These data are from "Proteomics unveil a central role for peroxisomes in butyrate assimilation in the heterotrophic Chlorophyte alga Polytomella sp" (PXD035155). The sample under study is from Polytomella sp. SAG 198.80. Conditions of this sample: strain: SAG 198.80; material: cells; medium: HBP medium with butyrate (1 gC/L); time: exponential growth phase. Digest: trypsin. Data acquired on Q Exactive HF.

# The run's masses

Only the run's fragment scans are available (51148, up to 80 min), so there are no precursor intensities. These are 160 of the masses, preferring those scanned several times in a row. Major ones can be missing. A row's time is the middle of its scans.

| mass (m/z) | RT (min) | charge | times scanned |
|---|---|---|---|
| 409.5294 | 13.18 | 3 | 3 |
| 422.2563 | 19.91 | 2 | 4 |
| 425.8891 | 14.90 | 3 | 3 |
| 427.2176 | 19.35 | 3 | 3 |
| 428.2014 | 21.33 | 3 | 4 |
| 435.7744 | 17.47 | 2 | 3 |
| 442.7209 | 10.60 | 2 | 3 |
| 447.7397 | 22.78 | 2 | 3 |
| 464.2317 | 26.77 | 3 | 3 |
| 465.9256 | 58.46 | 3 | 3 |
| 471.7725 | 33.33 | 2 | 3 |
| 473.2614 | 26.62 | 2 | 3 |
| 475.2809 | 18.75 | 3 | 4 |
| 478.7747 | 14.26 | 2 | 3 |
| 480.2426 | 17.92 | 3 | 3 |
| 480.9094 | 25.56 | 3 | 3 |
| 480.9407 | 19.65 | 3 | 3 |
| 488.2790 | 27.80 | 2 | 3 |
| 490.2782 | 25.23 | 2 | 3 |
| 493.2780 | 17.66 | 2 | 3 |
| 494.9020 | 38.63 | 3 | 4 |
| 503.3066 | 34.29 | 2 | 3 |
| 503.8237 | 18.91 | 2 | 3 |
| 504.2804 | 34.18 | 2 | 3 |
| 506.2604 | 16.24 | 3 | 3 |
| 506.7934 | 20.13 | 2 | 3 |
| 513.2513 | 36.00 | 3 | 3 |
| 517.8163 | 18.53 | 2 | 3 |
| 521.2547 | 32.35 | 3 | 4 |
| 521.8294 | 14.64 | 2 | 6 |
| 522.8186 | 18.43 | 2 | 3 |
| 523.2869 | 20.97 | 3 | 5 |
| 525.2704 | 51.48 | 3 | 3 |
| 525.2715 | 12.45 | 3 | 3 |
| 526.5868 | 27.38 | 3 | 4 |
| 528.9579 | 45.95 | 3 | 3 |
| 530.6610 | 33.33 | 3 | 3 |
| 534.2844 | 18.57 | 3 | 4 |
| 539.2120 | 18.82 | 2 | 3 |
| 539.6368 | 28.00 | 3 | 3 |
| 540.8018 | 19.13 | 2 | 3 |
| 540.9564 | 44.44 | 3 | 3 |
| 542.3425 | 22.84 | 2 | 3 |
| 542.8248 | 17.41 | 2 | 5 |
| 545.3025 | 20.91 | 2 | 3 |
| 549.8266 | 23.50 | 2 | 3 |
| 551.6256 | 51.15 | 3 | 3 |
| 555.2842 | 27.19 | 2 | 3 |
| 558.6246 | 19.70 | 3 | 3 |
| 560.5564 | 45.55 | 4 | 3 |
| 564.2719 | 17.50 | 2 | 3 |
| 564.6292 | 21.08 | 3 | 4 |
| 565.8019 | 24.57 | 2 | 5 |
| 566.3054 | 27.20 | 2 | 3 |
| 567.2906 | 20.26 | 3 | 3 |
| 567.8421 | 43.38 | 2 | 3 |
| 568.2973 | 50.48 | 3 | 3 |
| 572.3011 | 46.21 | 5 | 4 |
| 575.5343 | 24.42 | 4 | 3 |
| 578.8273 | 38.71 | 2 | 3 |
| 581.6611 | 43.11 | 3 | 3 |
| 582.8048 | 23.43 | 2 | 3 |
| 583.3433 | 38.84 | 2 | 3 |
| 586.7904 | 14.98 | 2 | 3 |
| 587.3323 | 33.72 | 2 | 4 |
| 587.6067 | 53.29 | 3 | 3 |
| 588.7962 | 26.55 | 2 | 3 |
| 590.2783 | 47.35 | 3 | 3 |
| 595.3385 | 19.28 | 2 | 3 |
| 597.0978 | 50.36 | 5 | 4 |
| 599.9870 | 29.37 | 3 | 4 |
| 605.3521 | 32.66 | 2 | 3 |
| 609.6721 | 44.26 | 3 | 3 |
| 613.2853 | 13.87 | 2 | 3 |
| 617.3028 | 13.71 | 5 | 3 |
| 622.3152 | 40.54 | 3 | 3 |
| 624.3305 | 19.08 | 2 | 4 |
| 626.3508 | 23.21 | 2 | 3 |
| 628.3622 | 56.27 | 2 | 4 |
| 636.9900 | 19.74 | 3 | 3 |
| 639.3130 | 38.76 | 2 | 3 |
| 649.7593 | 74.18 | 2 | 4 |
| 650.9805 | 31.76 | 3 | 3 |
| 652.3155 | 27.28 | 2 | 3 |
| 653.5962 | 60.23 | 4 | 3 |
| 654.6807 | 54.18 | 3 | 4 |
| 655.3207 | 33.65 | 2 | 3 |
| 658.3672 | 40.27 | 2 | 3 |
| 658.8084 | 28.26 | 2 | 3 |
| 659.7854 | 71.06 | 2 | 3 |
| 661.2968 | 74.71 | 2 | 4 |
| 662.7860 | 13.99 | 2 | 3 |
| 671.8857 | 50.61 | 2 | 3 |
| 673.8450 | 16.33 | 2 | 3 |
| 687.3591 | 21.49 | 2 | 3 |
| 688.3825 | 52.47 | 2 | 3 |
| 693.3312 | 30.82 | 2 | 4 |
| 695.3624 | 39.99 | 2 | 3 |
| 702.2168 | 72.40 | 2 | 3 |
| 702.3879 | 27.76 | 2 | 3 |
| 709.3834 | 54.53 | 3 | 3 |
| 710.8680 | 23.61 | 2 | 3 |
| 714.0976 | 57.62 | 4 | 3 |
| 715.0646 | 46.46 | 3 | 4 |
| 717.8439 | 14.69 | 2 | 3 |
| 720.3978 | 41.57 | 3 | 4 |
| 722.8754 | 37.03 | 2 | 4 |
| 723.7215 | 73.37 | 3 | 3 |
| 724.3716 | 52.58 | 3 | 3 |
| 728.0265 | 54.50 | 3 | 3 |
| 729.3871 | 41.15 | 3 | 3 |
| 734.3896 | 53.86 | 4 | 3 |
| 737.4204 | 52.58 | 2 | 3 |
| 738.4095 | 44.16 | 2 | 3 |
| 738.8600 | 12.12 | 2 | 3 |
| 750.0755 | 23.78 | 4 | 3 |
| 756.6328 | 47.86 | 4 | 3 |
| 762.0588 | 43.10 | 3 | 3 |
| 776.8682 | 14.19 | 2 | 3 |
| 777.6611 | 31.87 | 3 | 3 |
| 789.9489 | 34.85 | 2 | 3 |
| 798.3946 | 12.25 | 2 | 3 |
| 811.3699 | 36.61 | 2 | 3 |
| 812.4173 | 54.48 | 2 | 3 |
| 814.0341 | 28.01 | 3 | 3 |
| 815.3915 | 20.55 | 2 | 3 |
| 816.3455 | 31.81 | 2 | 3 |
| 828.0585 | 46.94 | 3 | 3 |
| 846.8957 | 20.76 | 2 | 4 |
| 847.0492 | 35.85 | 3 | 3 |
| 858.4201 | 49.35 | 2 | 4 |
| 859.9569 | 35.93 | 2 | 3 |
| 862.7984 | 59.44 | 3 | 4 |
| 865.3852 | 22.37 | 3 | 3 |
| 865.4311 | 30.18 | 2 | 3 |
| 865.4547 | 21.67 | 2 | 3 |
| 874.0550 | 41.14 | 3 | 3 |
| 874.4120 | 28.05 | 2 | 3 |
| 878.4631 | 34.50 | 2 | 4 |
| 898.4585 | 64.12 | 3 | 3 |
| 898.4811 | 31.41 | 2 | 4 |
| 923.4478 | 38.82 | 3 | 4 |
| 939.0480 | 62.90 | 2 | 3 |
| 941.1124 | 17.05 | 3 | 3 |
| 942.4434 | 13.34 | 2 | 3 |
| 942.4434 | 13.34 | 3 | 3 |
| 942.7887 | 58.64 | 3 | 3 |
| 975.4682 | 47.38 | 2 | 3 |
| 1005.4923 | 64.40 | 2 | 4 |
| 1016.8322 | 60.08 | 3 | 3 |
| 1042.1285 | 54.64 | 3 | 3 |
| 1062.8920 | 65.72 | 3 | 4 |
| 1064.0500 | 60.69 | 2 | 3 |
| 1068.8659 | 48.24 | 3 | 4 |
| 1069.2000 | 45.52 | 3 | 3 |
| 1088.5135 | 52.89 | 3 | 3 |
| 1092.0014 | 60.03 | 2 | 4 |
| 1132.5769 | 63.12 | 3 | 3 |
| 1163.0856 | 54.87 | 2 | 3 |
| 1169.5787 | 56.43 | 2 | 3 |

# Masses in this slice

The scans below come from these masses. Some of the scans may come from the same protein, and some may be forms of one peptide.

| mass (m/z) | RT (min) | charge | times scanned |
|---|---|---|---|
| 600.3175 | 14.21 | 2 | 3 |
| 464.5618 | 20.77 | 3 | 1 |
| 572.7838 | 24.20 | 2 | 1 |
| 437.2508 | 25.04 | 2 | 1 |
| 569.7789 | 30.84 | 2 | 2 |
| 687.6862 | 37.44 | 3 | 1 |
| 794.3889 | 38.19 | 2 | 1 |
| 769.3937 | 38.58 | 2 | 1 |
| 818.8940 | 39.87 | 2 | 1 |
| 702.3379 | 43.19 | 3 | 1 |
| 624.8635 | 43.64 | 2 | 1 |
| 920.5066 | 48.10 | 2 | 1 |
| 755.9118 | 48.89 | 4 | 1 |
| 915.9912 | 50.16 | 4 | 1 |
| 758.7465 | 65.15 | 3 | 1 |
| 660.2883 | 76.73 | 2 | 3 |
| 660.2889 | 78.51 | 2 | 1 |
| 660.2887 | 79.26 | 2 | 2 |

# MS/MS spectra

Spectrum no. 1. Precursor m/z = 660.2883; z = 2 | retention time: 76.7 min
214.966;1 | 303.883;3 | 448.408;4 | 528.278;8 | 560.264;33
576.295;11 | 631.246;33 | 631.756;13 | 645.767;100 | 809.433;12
Interpreted peaks:
631.246 b5
Candidates, best first:
* EEEKDEQQER (confidence 35%)
From: Uncharacterized protein (PPAR00522_LOCUS12284, A0A7S0V3M3, Polytomella parva), if the peptide is right

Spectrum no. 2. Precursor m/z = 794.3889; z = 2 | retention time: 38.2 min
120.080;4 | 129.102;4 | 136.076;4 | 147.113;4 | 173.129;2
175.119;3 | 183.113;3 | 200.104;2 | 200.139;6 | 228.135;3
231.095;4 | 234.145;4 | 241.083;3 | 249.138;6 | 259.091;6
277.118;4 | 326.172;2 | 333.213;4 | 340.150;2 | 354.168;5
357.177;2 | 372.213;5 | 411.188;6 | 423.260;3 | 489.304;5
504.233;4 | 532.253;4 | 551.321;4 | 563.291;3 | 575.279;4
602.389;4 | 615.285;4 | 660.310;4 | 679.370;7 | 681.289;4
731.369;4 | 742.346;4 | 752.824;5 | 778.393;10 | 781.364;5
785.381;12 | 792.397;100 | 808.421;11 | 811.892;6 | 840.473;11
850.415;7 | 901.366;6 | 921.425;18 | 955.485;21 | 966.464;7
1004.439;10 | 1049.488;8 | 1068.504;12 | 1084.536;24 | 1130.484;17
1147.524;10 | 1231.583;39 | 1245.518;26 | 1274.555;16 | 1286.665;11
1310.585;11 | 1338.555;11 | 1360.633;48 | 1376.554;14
Interpreted peaks:
147.113 y1 +K
423.260 y3 +YL
551.321 y4 +Q
679.370 y5 +Q
808.421 y6 +E
955.485 y7 +F
1084.536 y8 +E
1231.583 y9 +F
1360.633 y10 +E
228.135 b2 +QV
357.177 b3 +E
129.102 y1-H2O
340.150 b3-NH3
615.285 b5-H2O
1147.524 b9-H2O
1310.585 b10-H2O
200.139 a2
785.381 parent-H2O++
120.080 F immonium
136.076 Y immonium
Candidates, best first:
* QVEFEFEQQYLK (confidence 99%)
From: Uncharacterized protein (PPAR00522_LOCUS1068, A0A7S0UJR2, Polytomella parva)

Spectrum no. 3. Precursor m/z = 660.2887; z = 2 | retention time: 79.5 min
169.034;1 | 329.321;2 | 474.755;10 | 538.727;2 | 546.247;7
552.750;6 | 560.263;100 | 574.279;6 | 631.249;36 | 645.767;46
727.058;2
Interpreted peaks: none
Candidates, best first: no reliable match

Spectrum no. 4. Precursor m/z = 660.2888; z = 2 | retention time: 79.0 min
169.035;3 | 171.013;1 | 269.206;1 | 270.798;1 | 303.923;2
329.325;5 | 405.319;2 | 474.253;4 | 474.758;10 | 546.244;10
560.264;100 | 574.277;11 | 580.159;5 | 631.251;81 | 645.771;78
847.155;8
Interpreted peaks: none
Candidates, best first: none found

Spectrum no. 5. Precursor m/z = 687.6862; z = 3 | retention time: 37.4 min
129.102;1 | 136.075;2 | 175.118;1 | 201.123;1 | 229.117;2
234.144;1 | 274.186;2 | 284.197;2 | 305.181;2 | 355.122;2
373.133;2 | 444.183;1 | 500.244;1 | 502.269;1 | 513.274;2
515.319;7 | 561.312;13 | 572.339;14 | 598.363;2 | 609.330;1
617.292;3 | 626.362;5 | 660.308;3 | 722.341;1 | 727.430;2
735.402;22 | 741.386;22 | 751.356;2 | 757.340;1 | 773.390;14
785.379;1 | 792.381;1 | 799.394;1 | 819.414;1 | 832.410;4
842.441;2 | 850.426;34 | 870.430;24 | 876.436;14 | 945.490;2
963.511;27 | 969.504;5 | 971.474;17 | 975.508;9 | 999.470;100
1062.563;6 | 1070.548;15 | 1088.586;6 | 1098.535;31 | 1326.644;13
Interpreted peaks:
234.144 y2 +SK
305.181 y3 +A
515.319 y5 +PL
572.339 y6 +G
735.402 y7 +Y
850.426 y8 +D
963.511 y9 +L
513.274 b4
626.362 b5 +L
741.386 b6 +D
870.430 b7 +E
999.470 b8 +E
500.244 b8++
1098.535 b9 +V
1326.644 b11 +LD
129.102 y1-H2O
201.123 y4-NH3++
832.410 y8-H2O
609.330 b5-NH3
598.363 a5
971.474 a8
1070.548 a9
229.117 internal LD
136.075 Y immonium
Candidates, best first:
* LRDQLDEEVLDYGPLASK (confidence 99%)
From: MI domain-containing protein (PPAR00522_LOCUS18303, A0A7S0VDS0, Polytomella parva)

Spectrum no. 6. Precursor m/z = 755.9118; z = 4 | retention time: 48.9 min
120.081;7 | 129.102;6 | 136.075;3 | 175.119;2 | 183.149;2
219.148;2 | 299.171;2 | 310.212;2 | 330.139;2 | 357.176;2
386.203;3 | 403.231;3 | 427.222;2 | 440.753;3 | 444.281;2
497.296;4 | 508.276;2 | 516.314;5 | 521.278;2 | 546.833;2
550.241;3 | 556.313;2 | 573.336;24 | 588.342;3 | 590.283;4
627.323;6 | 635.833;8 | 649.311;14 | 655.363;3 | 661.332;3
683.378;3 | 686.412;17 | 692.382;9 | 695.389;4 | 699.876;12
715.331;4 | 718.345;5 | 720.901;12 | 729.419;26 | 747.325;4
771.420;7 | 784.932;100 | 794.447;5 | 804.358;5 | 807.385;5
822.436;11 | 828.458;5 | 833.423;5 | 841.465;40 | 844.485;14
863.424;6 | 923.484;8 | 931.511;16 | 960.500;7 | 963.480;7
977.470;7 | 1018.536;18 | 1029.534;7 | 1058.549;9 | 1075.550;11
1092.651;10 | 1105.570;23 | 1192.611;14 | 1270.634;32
Interpreted peaks:
403.231 y3 +QQK
516.314 y4 +L
573.336 y5 +G
686.412 y6 +L
844.485 y8 +SA
931.511 y9 +S
1018.536 y10 +S
1105.570 y11 +S
1192.611 y12 +S
440.753 b8++
497.296 b9++ +L
1092.651 b10 +V
546.833 b10++
692.382 b13++ +FSG
720.901 b14++ +G
784.932 b15++ +Q
841.465 b16++ +I
129.102 y1-H2O
386.203 y3-NH3
556.313 y5-NH3
661.332 y13-H2O++
655.363 b12-NH3++
683.378 b13-H2O++
299.171 internal GQI
330.139 internal SGGQ
695.389 internal PYLAHL
120.081 F immonium
136.075 Y immonium
Candidates, best first:
* AVKPYLAHLVFSGGQIFSSSSSALGLQQK (confidence 99%)
From: ABC transporter domain-containing protein (PPAR00522_LOCUS4191, A0A7S0US55, Polytomella parva)

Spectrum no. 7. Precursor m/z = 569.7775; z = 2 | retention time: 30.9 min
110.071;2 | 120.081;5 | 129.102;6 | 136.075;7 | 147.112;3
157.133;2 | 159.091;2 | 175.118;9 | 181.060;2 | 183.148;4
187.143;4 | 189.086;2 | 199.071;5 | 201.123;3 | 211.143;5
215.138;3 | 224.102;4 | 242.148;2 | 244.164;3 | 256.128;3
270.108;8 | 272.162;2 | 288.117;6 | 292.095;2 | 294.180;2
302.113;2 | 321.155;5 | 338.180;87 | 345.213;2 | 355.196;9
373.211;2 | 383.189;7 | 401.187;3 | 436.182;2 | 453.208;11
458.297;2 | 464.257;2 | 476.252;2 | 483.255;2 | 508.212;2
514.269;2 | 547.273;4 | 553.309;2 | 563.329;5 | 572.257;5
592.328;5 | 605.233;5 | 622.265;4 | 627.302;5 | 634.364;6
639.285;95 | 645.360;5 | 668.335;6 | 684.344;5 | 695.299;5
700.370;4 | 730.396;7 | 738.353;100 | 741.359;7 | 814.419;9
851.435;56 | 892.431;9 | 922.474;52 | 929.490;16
Interpreted peaks:
175.118 y1 +R
338.180 y2 +Y
453.208 y3 +D
639.285 y4 +W
738.353 y5 +V
851.435 y6 +L
922.474 y7 +A
288.117 b3 +ESA
321.155 y2-NH3
436.182 y3-NH3
622.265 y4-NH3
199.071 b2-H2O
270.108 b3-H2O
383.189 b4-H2O
668.335 b6-H2O
189.086 a2
302.113 internal WD
136.075 Y immonium
159.091 W immonium
Candidates, best first:
* ESALVWDYR (confidence 99%)
From: Alpha,alpha-trehalose-phosphate synthase (UDP-forming) (PPAR00522_LOCUS19753, A0A7S0VJU0, Polytomella parva)

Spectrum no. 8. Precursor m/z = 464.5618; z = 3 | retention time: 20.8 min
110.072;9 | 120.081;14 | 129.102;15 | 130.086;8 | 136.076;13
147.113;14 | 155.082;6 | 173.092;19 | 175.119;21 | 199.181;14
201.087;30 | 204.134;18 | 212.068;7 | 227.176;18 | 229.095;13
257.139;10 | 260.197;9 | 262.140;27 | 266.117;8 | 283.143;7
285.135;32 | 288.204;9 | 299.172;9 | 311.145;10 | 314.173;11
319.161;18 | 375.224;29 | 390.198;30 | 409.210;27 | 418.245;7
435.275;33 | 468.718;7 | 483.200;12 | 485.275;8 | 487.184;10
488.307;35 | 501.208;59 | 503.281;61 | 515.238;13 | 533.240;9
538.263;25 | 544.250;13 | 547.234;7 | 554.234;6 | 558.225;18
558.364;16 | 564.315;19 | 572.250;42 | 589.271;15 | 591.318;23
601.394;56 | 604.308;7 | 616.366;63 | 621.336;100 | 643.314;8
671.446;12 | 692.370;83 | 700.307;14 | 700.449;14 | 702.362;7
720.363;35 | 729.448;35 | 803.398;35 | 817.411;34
Interpreted peaks:
175.119 y1 +R
288.204 y2 +L
435.275 y3 +F
564.315 y4 +E
621.336 y5 +G
692.370 y6 +A
285.135 b2 +HF
501.208 b4 +SE
572.250 b5 +A
700.307 b6 +Q
418.245 y3-NH3
604.308 y5-NH3
483.200 b4-H2O
554.234 b5-H2O
257.139 a2
544.250 a5
110.072 H immonium
120.081 F immonium
Candidates, best first:
* HFSEAQAGEFLR (confidence 99%)
From: Uncharacterized protein (PPAR00522_LOCUS18889, A0A7S0VPD8, Polytomella parva)
Probable second peptide in the scan: AELLLADGK, 2+, precursor 465.27. Ions: y1 147.113, b2 201.087, y2 204.134, b3 314.173, y3 319.161, y4 390.198, y5 503.281, y6 616.366, y7 729.448

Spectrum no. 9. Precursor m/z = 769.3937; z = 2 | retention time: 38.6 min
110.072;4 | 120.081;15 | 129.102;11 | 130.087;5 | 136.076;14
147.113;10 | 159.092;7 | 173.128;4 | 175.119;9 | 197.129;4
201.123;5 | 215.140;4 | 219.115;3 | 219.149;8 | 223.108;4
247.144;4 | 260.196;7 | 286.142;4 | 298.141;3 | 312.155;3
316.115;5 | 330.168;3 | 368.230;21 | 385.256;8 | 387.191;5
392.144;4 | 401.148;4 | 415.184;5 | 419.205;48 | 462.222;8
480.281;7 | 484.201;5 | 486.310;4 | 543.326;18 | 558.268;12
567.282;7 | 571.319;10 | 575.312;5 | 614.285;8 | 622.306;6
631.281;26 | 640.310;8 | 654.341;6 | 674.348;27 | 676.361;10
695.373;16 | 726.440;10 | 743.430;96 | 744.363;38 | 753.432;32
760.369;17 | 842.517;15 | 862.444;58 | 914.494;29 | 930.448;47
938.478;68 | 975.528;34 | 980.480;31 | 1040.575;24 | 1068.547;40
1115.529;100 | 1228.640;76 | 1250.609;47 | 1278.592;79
Interpreted peaks:
147.113 y1 +K
260.196 y2 +I
480.281 y4 +GY
419.205 b3 +RFD
631.281 b5 +PD
744.363 b6 +L
930.448 b7 +W
1115.529 b9 +QG
558.268 b9++
1278.592 b10 +Y
129.102 y1-H2O
130.087 y1-NH3
640.310 internal PDLWQ
120.081 F immonium
136.076 Y immonium
159.092 W immonium
Candidates, best first:
* RFDPDLWQGYIK (confidence 99%)
From: Alpha,alpha-trehalose-phosphate synthase (UDP-forming) (PPAR00522_LOCUS19753, A0A7S0VJU0, Polytomella parva)

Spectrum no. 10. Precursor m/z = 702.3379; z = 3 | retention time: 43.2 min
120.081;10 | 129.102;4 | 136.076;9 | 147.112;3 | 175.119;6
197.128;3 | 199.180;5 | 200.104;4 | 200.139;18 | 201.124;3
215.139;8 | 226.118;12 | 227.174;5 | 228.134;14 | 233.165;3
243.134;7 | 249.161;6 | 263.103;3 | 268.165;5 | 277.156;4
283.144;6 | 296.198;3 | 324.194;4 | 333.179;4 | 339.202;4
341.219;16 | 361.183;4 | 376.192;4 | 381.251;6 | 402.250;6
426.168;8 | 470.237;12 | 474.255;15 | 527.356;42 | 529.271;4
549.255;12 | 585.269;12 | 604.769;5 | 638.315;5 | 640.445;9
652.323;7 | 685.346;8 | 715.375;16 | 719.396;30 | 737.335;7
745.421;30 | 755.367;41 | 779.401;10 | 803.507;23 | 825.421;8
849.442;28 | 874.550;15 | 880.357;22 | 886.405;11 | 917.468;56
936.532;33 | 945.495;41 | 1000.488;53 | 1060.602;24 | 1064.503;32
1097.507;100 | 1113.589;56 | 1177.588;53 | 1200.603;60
Interpreted peaks:
147.112 y1 +K
333.179 y3 +DA
470.237 y4 +H
585.269 y5 +D
755.367 y7 +GI
886.405 y8 +M
1097.507 y10 +PN
549.255 y10++
228.134 b2 +NL
341.219 b3 +I
129.102 y1-H2O
201.124 y2-NH3
604.769 y11-H2O++
324.194 b3-NH3
200.139 a2
426.168 internal YFD
120.081 F immonium
136.076 Y immonium
Candidates, best first:
* NLILYFDEPNMGIDHDAK (confidence 99%)
From: Uncharacterized protein (PPAR00522_LOCUS18889, A0A7S0VPD8, Polytomella parva)

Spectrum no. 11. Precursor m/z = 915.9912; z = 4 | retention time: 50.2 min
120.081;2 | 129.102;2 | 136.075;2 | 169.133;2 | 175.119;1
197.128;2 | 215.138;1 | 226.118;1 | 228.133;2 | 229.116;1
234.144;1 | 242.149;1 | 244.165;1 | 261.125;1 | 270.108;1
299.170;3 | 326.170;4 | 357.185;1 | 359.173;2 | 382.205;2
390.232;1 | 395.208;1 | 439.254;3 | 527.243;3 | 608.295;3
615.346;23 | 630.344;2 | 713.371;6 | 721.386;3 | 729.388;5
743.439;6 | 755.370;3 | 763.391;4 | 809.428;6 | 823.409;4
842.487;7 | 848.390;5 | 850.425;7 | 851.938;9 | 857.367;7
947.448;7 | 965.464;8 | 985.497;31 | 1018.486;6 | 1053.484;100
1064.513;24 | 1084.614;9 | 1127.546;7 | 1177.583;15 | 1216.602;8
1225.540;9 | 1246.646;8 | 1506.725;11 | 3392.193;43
Interpreted peaks:
234.144 y2 +SK
390.232 y4 +GV
615.346 y6 +PQ
743.439 y7 +K
1084.614 y10 +VEI
809.428 y16++
608.295 b5
721.386 b6 +L
850.425 b7 +E
965.464 b8 +D
1064.513 b9 +V
1177.583 b10 +L
851.938 b15++
129.102 y1-H2O
299.170 y6-H2O++
947.448 b8-H2O
1246.646 b11-H2O
215.138 a2
326.170 internal PVE
382.205 internal PQGV
439.254 internal PVEI
120.081 F immonium
Candidates, best first:
* ELLDHLEDVLSNKPVEIVGGSQGFVEIKPQGVSK (confidence 90%)
From: Alpha,alpha-trehalose-phosphate synthase (UDP-forming) (PPAR00522_LOCUS19753, A0A7S0VJU0, Polytomella parva)

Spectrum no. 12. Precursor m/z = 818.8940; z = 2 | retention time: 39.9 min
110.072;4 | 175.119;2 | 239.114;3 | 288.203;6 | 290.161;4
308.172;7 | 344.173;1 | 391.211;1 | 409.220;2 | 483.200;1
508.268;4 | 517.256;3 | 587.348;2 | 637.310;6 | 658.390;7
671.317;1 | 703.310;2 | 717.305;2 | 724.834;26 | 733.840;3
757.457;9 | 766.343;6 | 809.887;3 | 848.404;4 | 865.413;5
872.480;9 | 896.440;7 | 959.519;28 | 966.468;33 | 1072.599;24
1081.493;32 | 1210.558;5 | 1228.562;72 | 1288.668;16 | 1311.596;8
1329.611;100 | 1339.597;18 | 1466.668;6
Interpreted peaks:
175.119 y1 +R
288.203 y2 +L
587.348 y5 +ALD
658.390 y6 +A
757.457 y7 +V
872.480 y8 +D
959.519 y9 +S
1072.599 y10 +L
1288.668 y12 +SE
809.887 parent-NH3++
Candidates, best first:
* MSESELSDVAALDLR at M+1 (confidence 99%)
From: Uncharacterized protein (PPAR00522_LOCUS18889, A0A7S0VPD8, Polytomella parva)

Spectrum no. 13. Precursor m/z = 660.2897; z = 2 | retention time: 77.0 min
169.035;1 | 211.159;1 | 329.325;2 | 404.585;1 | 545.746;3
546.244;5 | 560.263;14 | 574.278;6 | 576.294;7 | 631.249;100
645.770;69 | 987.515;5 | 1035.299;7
Interpreted peaks: none
Candidates, best first: no confident match

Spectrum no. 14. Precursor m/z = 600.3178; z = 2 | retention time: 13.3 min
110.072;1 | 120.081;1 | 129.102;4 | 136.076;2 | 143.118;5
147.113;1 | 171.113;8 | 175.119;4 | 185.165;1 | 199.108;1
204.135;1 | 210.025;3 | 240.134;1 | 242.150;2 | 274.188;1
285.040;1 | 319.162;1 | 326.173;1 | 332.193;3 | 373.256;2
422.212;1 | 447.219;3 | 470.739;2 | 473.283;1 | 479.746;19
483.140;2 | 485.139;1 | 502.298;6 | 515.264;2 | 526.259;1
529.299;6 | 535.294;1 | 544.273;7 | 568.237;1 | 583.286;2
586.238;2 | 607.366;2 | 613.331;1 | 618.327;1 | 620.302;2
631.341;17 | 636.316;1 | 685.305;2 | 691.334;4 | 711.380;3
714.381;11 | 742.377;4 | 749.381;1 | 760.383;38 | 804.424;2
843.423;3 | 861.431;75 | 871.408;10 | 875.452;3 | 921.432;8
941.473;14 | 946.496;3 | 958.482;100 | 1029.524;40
Interpreted peaks:
175.119 y1 +R
274.188 y2 +V
373.256 y3 +V
502.298 y4 +E
631.341 y5 +E
760.383 y6 +E
861.431 y7 +T
958.482 y8 +P
479.746 y8++
1029.524 y9 +A
515.264 y9++
171.113 b2 +AV
242.150 b3 +A
613.331 y5-H2O
742.377 y6-H2O
843.423 y7-H2O
422.212 y7-H2O++
470.739 y8-H2O++
143.118 a2
199.108 internal PT
586.238 internal PTEEE
685.305 internal PTEEEV
Candidates, best first:
* AVAPTEEEVVR (confidence 99%)
From: ABC transporter domain-containing protein (PPAR00522_LOCUS4191, A0A7S0US55, Polytomella parva)

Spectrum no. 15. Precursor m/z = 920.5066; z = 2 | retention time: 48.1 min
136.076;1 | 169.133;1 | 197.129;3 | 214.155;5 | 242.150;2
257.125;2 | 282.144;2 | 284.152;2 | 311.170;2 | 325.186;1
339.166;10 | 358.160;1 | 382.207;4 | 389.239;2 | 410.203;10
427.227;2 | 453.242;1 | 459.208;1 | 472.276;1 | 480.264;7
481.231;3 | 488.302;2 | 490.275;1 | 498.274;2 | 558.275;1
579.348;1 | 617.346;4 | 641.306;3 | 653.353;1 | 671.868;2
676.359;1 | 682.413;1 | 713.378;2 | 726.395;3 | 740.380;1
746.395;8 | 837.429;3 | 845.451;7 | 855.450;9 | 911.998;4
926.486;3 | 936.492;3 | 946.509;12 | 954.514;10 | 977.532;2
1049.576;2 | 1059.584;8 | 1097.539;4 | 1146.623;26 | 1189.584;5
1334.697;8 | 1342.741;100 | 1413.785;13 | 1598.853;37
Interpreted peaks:
389.239 y3 +LEK
488.302 y4 +V
617.346 y5 +E
746.395 y6 +E
845.451 y7 +V
946.509 y8 +T
1059.584 y9 +L
1146.623 y10 +S
1342.741 y12 +PV
671.868 y12++
1413.785 y13 +A
1598.853 y16 +GGA
242.150 b2 +QI
427.227 b5 +GGA
498.274 b6 +A
282.144 b3-NH3
339.166 b4-NH3
410.203 b5-NH3
480.264 b6-H2O
977.532 b11-H2O
1334.697 b14-H2O
214.155 a2
911.998 parent-NH3++
169.133 internal PV-CO
197.129 internal PV
257.125 internal GGAA
358.160 internal VEE
459.208 internal TVEE
Candidates, best first:
* QIGGAAPVSLTVEEVLEK (confidence 99%)
From: ABC transporter domain-containing protein (PPAR00522_LOCUS4191, A0A7S0US55, Polytomella parva)

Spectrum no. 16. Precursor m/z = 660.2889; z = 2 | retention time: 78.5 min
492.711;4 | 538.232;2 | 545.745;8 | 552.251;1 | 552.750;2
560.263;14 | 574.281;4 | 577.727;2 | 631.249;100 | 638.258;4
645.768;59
Interpreted peaks: none
Candidates, best first: no confident match

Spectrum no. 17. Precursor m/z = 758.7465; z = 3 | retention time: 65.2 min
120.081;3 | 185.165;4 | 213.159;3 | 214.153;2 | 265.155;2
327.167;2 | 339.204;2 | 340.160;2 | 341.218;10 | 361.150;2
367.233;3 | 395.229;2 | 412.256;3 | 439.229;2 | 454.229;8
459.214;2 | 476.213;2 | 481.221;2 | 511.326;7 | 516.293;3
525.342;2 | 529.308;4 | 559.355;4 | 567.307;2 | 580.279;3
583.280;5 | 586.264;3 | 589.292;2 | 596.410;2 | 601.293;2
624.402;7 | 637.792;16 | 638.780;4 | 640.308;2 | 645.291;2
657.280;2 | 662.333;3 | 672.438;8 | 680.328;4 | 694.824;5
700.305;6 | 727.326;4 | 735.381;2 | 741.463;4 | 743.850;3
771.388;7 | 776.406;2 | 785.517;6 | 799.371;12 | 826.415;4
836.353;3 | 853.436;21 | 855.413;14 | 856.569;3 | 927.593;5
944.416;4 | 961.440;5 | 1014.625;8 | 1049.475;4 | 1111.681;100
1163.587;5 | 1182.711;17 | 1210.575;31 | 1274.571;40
Interpreted peaks:
559.355 y5
672.438 y6 +L
785.517 y7 +L
856.569 y8 +A
927.593 y9 +A
1014.625 y10 +S
1111.681 y11 +P
1182.711 y12 +A
601.293 b7
583.280 b7-H2O
640.308 b8-H2O
727.326 b9-H2O
961.440 b11-H2O
327.167 internal APSA
120.081 F immonium
Candidates, best first:
* QASGTGVGSFSLAPSAALLALLSR (confidence 90%)
From: Alpha,alpha-trehalose-phosphate synthase (UDP-forming) (PPAR00522_LOCUS19753, A0A7S0VJU0, Polytomella parva)

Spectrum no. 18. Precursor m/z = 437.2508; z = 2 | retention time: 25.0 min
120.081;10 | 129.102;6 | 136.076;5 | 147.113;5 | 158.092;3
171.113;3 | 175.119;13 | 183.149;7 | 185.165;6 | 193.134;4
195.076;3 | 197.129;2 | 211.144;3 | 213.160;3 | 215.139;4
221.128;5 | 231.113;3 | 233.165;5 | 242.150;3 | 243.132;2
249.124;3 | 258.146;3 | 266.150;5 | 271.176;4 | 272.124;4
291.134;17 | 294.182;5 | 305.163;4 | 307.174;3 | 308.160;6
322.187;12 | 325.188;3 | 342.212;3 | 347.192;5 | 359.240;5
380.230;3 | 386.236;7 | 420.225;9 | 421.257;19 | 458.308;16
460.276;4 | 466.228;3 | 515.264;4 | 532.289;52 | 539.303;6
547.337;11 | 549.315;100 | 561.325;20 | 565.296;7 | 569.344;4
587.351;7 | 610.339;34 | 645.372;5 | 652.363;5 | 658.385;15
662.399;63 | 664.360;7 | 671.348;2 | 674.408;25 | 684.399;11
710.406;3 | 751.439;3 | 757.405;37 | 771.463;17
Interpreted peaks:
175.119 y1 +R
322.187 y2 +F
421.257 y3 +V
549.315 y4 +Q
662.399 y5 +L
380.230 y6++ +P
325.188 b3 +NPL
158.092 y1-NH3
305.163 y2-NH3
532.289 y4-NH3
645.372 y5-NH3
195.076 b2-NH3
307.174 b3-H2O
308.160 b3-NH3
183.149 internal PL-CO
211.144 internal PL
242.150 internal LQ
120.081 F immonium
Candidates, best first:
* NPLQVFR (confidence 99%)
From: Uncharacterized protein (PPAR00522_LOCUS18889, A0A7S0VPD8, Polytomella parva)

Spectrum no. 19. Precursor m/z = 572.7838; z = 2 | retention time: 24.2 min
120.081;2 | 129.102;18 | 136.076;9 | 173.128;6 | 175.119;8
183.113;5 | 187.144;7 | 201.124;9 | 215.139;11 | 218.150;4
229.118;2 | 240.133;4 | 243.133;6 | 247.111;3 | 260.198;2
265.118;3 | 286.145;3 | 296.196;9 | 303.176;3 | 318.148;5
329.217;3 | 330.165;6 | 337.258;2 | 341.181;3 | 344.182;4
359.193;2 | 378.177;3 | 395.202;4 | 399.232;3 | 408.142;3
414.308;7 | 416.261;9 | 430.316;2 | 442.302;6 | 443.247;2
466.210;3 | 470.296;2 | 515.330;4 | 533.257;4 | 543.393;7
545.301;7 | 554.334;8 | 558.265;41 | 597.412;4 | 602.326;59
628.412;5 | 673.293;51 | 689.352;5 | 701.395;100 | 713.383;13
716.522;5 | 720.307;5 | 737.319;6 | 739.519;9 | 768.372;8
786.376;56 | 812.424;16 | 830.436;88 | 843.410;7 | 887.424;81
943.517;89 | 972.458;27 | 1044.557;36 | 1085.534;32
Interpreted peaks:
175.119 y1 +R
395.202 y3 +YG
558.265 y4 +Y
673.293 y5 +D
786.376 y6 +L
887.424 y7 +T
359.193 b4
378.177 y3-NH3
768.372 y6-H2O
240.133 b3-H2O
341.181 b4-H2O
330.165 internal TLD
443.247 internal ITLD
136.076 Y immonium
Candidates, best first:
* GSITLDYYGR (confidence 99%)
From: Alpha,alpha-trehalose-phosphate synthase (UDP-forming) (PPAR00522_LOCUS19753, A0A7S0VJU0, Polytomella parva)

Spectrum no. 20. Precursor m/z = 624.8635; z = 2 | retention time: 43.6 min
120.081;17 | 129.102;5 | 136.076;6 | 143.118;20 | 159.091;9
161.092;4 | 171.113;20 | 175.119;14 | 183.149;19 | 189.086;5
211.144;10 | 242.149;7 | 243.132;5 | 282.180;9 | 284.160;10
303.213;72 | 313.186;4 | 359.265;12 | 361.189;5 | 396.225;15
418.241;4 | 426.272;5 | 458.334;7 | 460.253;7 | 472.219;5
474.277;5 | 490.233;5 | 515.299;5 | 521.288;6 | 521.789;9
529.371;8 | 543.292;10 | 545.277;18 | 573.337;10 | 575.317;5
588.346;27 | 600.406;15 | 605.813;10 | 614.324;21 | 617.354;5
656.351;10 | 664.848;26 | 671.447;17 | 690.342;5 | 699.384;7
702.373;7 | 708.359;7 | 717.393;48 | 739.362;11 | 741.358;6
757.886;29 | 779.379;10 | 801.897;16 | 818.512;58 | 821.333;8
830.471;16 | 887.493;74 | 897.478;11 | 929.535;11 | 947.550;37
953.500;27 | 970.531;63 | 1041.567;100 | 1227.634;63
Interpreted peaks:
359.265 y3 +LVK
458.334 y4 +V
529.371 y5 +A
600.406 y6 +A
671.447 y7 +A
818.512 y8 +F
947.550 y9 +E
474.277 y9++
189.086 b2 +TS
129.102 y1-H2O
284.160 b3-H2O
161.092 a2
120.081 F immonium
Candidates, best first:
* TSLEFAAAVLVK (confidence 99%)
From: ABC transporter domain-containing protein (PPAR00522_LOCUS4191, A0A7S0US55, Polytomella parva)

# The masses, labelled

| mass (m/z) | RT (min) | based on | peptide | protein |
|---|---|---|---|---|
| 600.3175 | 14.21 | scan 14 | AVAPTEEEVVR | ABC transporter domain-containing protein (A0A7S0US55) |
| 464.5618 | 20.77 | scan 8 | HFSEAQAGEFLR | Uncharacterized protein (A0A7S0VPD8) |
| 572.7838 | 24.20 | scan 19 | GSITLDYYGR | Alpha,alpha-trehalose-phosphate synthase (UDP-forming) (A0A7S0VJU0) |
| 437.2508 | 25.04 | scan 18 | NPLQVFR | Uncharacterized protein (A0A7S0VPD8) |
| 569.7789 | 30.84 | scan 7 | ESALVWDYR | Alpha,alpha-trehalose-phosphate synthase (UDP-forming) (A0A7S0VJU0) |
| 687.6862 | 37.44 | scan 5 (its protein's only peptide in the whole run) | LRDQLDEEVLDYGPLASK | MI domain-containing protein (A0A7S0VDS0) (rests on one peptide) |
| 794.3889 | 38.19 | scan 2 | QVEFEFEQQYLK | Uncharacterized protein (A0A7S0UJR2) |
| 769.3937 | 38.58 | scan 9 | RFDPDLWQGYIK | Alpha,alpha-trehalose-phosphate synthase (UDP-forming) (A0A7S0VJU0) |
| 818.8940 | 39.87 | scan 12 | MSESELSDVAALDLR at M+1 | Uncharacterized protein (A0A7S0VPD8) |
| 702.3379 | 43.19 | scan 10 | NLILYFDEPNMGIDHDAK | Uncharacterized protein (A0A7S0VPD8) |
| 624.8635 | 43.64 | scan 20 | TSLEFAAAVLVK | ABC transporter domain-containing protein (A0A7S0US55) |
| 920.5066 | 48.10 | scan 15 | QIGGAAPVSLTVEEVLEK | ABC transporter domain-containing protein (A0A7S0US55) |
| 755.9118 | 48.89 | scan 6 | AVKPYLAHLVFSGGQIFSSSSSALGLQQK | ABC transporter domain-containing protein (A0A7S0US55) |
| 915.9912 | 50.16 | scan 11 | ELLDHLEDVLSNKPVEIVGGSQGFVEIKPQGVSK | Alpha,alpha-trehalose-phosphate synthase (UDP-forming) (A0A7S0VJU0) |
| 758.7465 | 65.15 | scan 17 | QASGTGVGSFSLAPSAALLALLSR | Alpha,alpha-trehalose-phosphate synthase (UDP-forming) (A0A7S0VJU0) |
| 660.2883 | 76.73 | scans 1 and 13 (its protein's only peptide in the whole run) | EEEKDEQQER (only a guess) | Uncharacterized protein (A0A7S0V3M3), if the peptide is right (rests on one peptide) |
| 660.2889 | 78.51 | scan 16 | no label | - |
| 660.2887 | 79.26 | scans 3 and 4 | no label | - |

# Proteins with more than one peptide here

- Scans 6, 14, 15 and 20: 4 peptides of ABC transporter domain-containing protein (PPAR00522_LOCUS4191, A0A7S0US55, Polytomella parva). These scans cover residues 23-34, 42-88 and 216-226 of its 680 residues.
- Scans 7, 9, 11, 17 and 19: 5 peptides of Alpha,alpha-trehalose-phosphate synthase (UDP-forming) (PPAR00522_LOCUS19753, A0A7S0VJU0, Polytomella parva). These scans cover residues 162-173, 277-286, 611-634, 718-726 and 739-772 of its 950 residues.
- Scans 8, 10, 12 and 18: 4 peptides of Uncharacterized protein (PPAR00522_LOCUS18889, A0A7S0VPD8, Polytomella parva). These scans cover residues 287-304, 376-382, 408-419 and 423-437 of its 732 residues.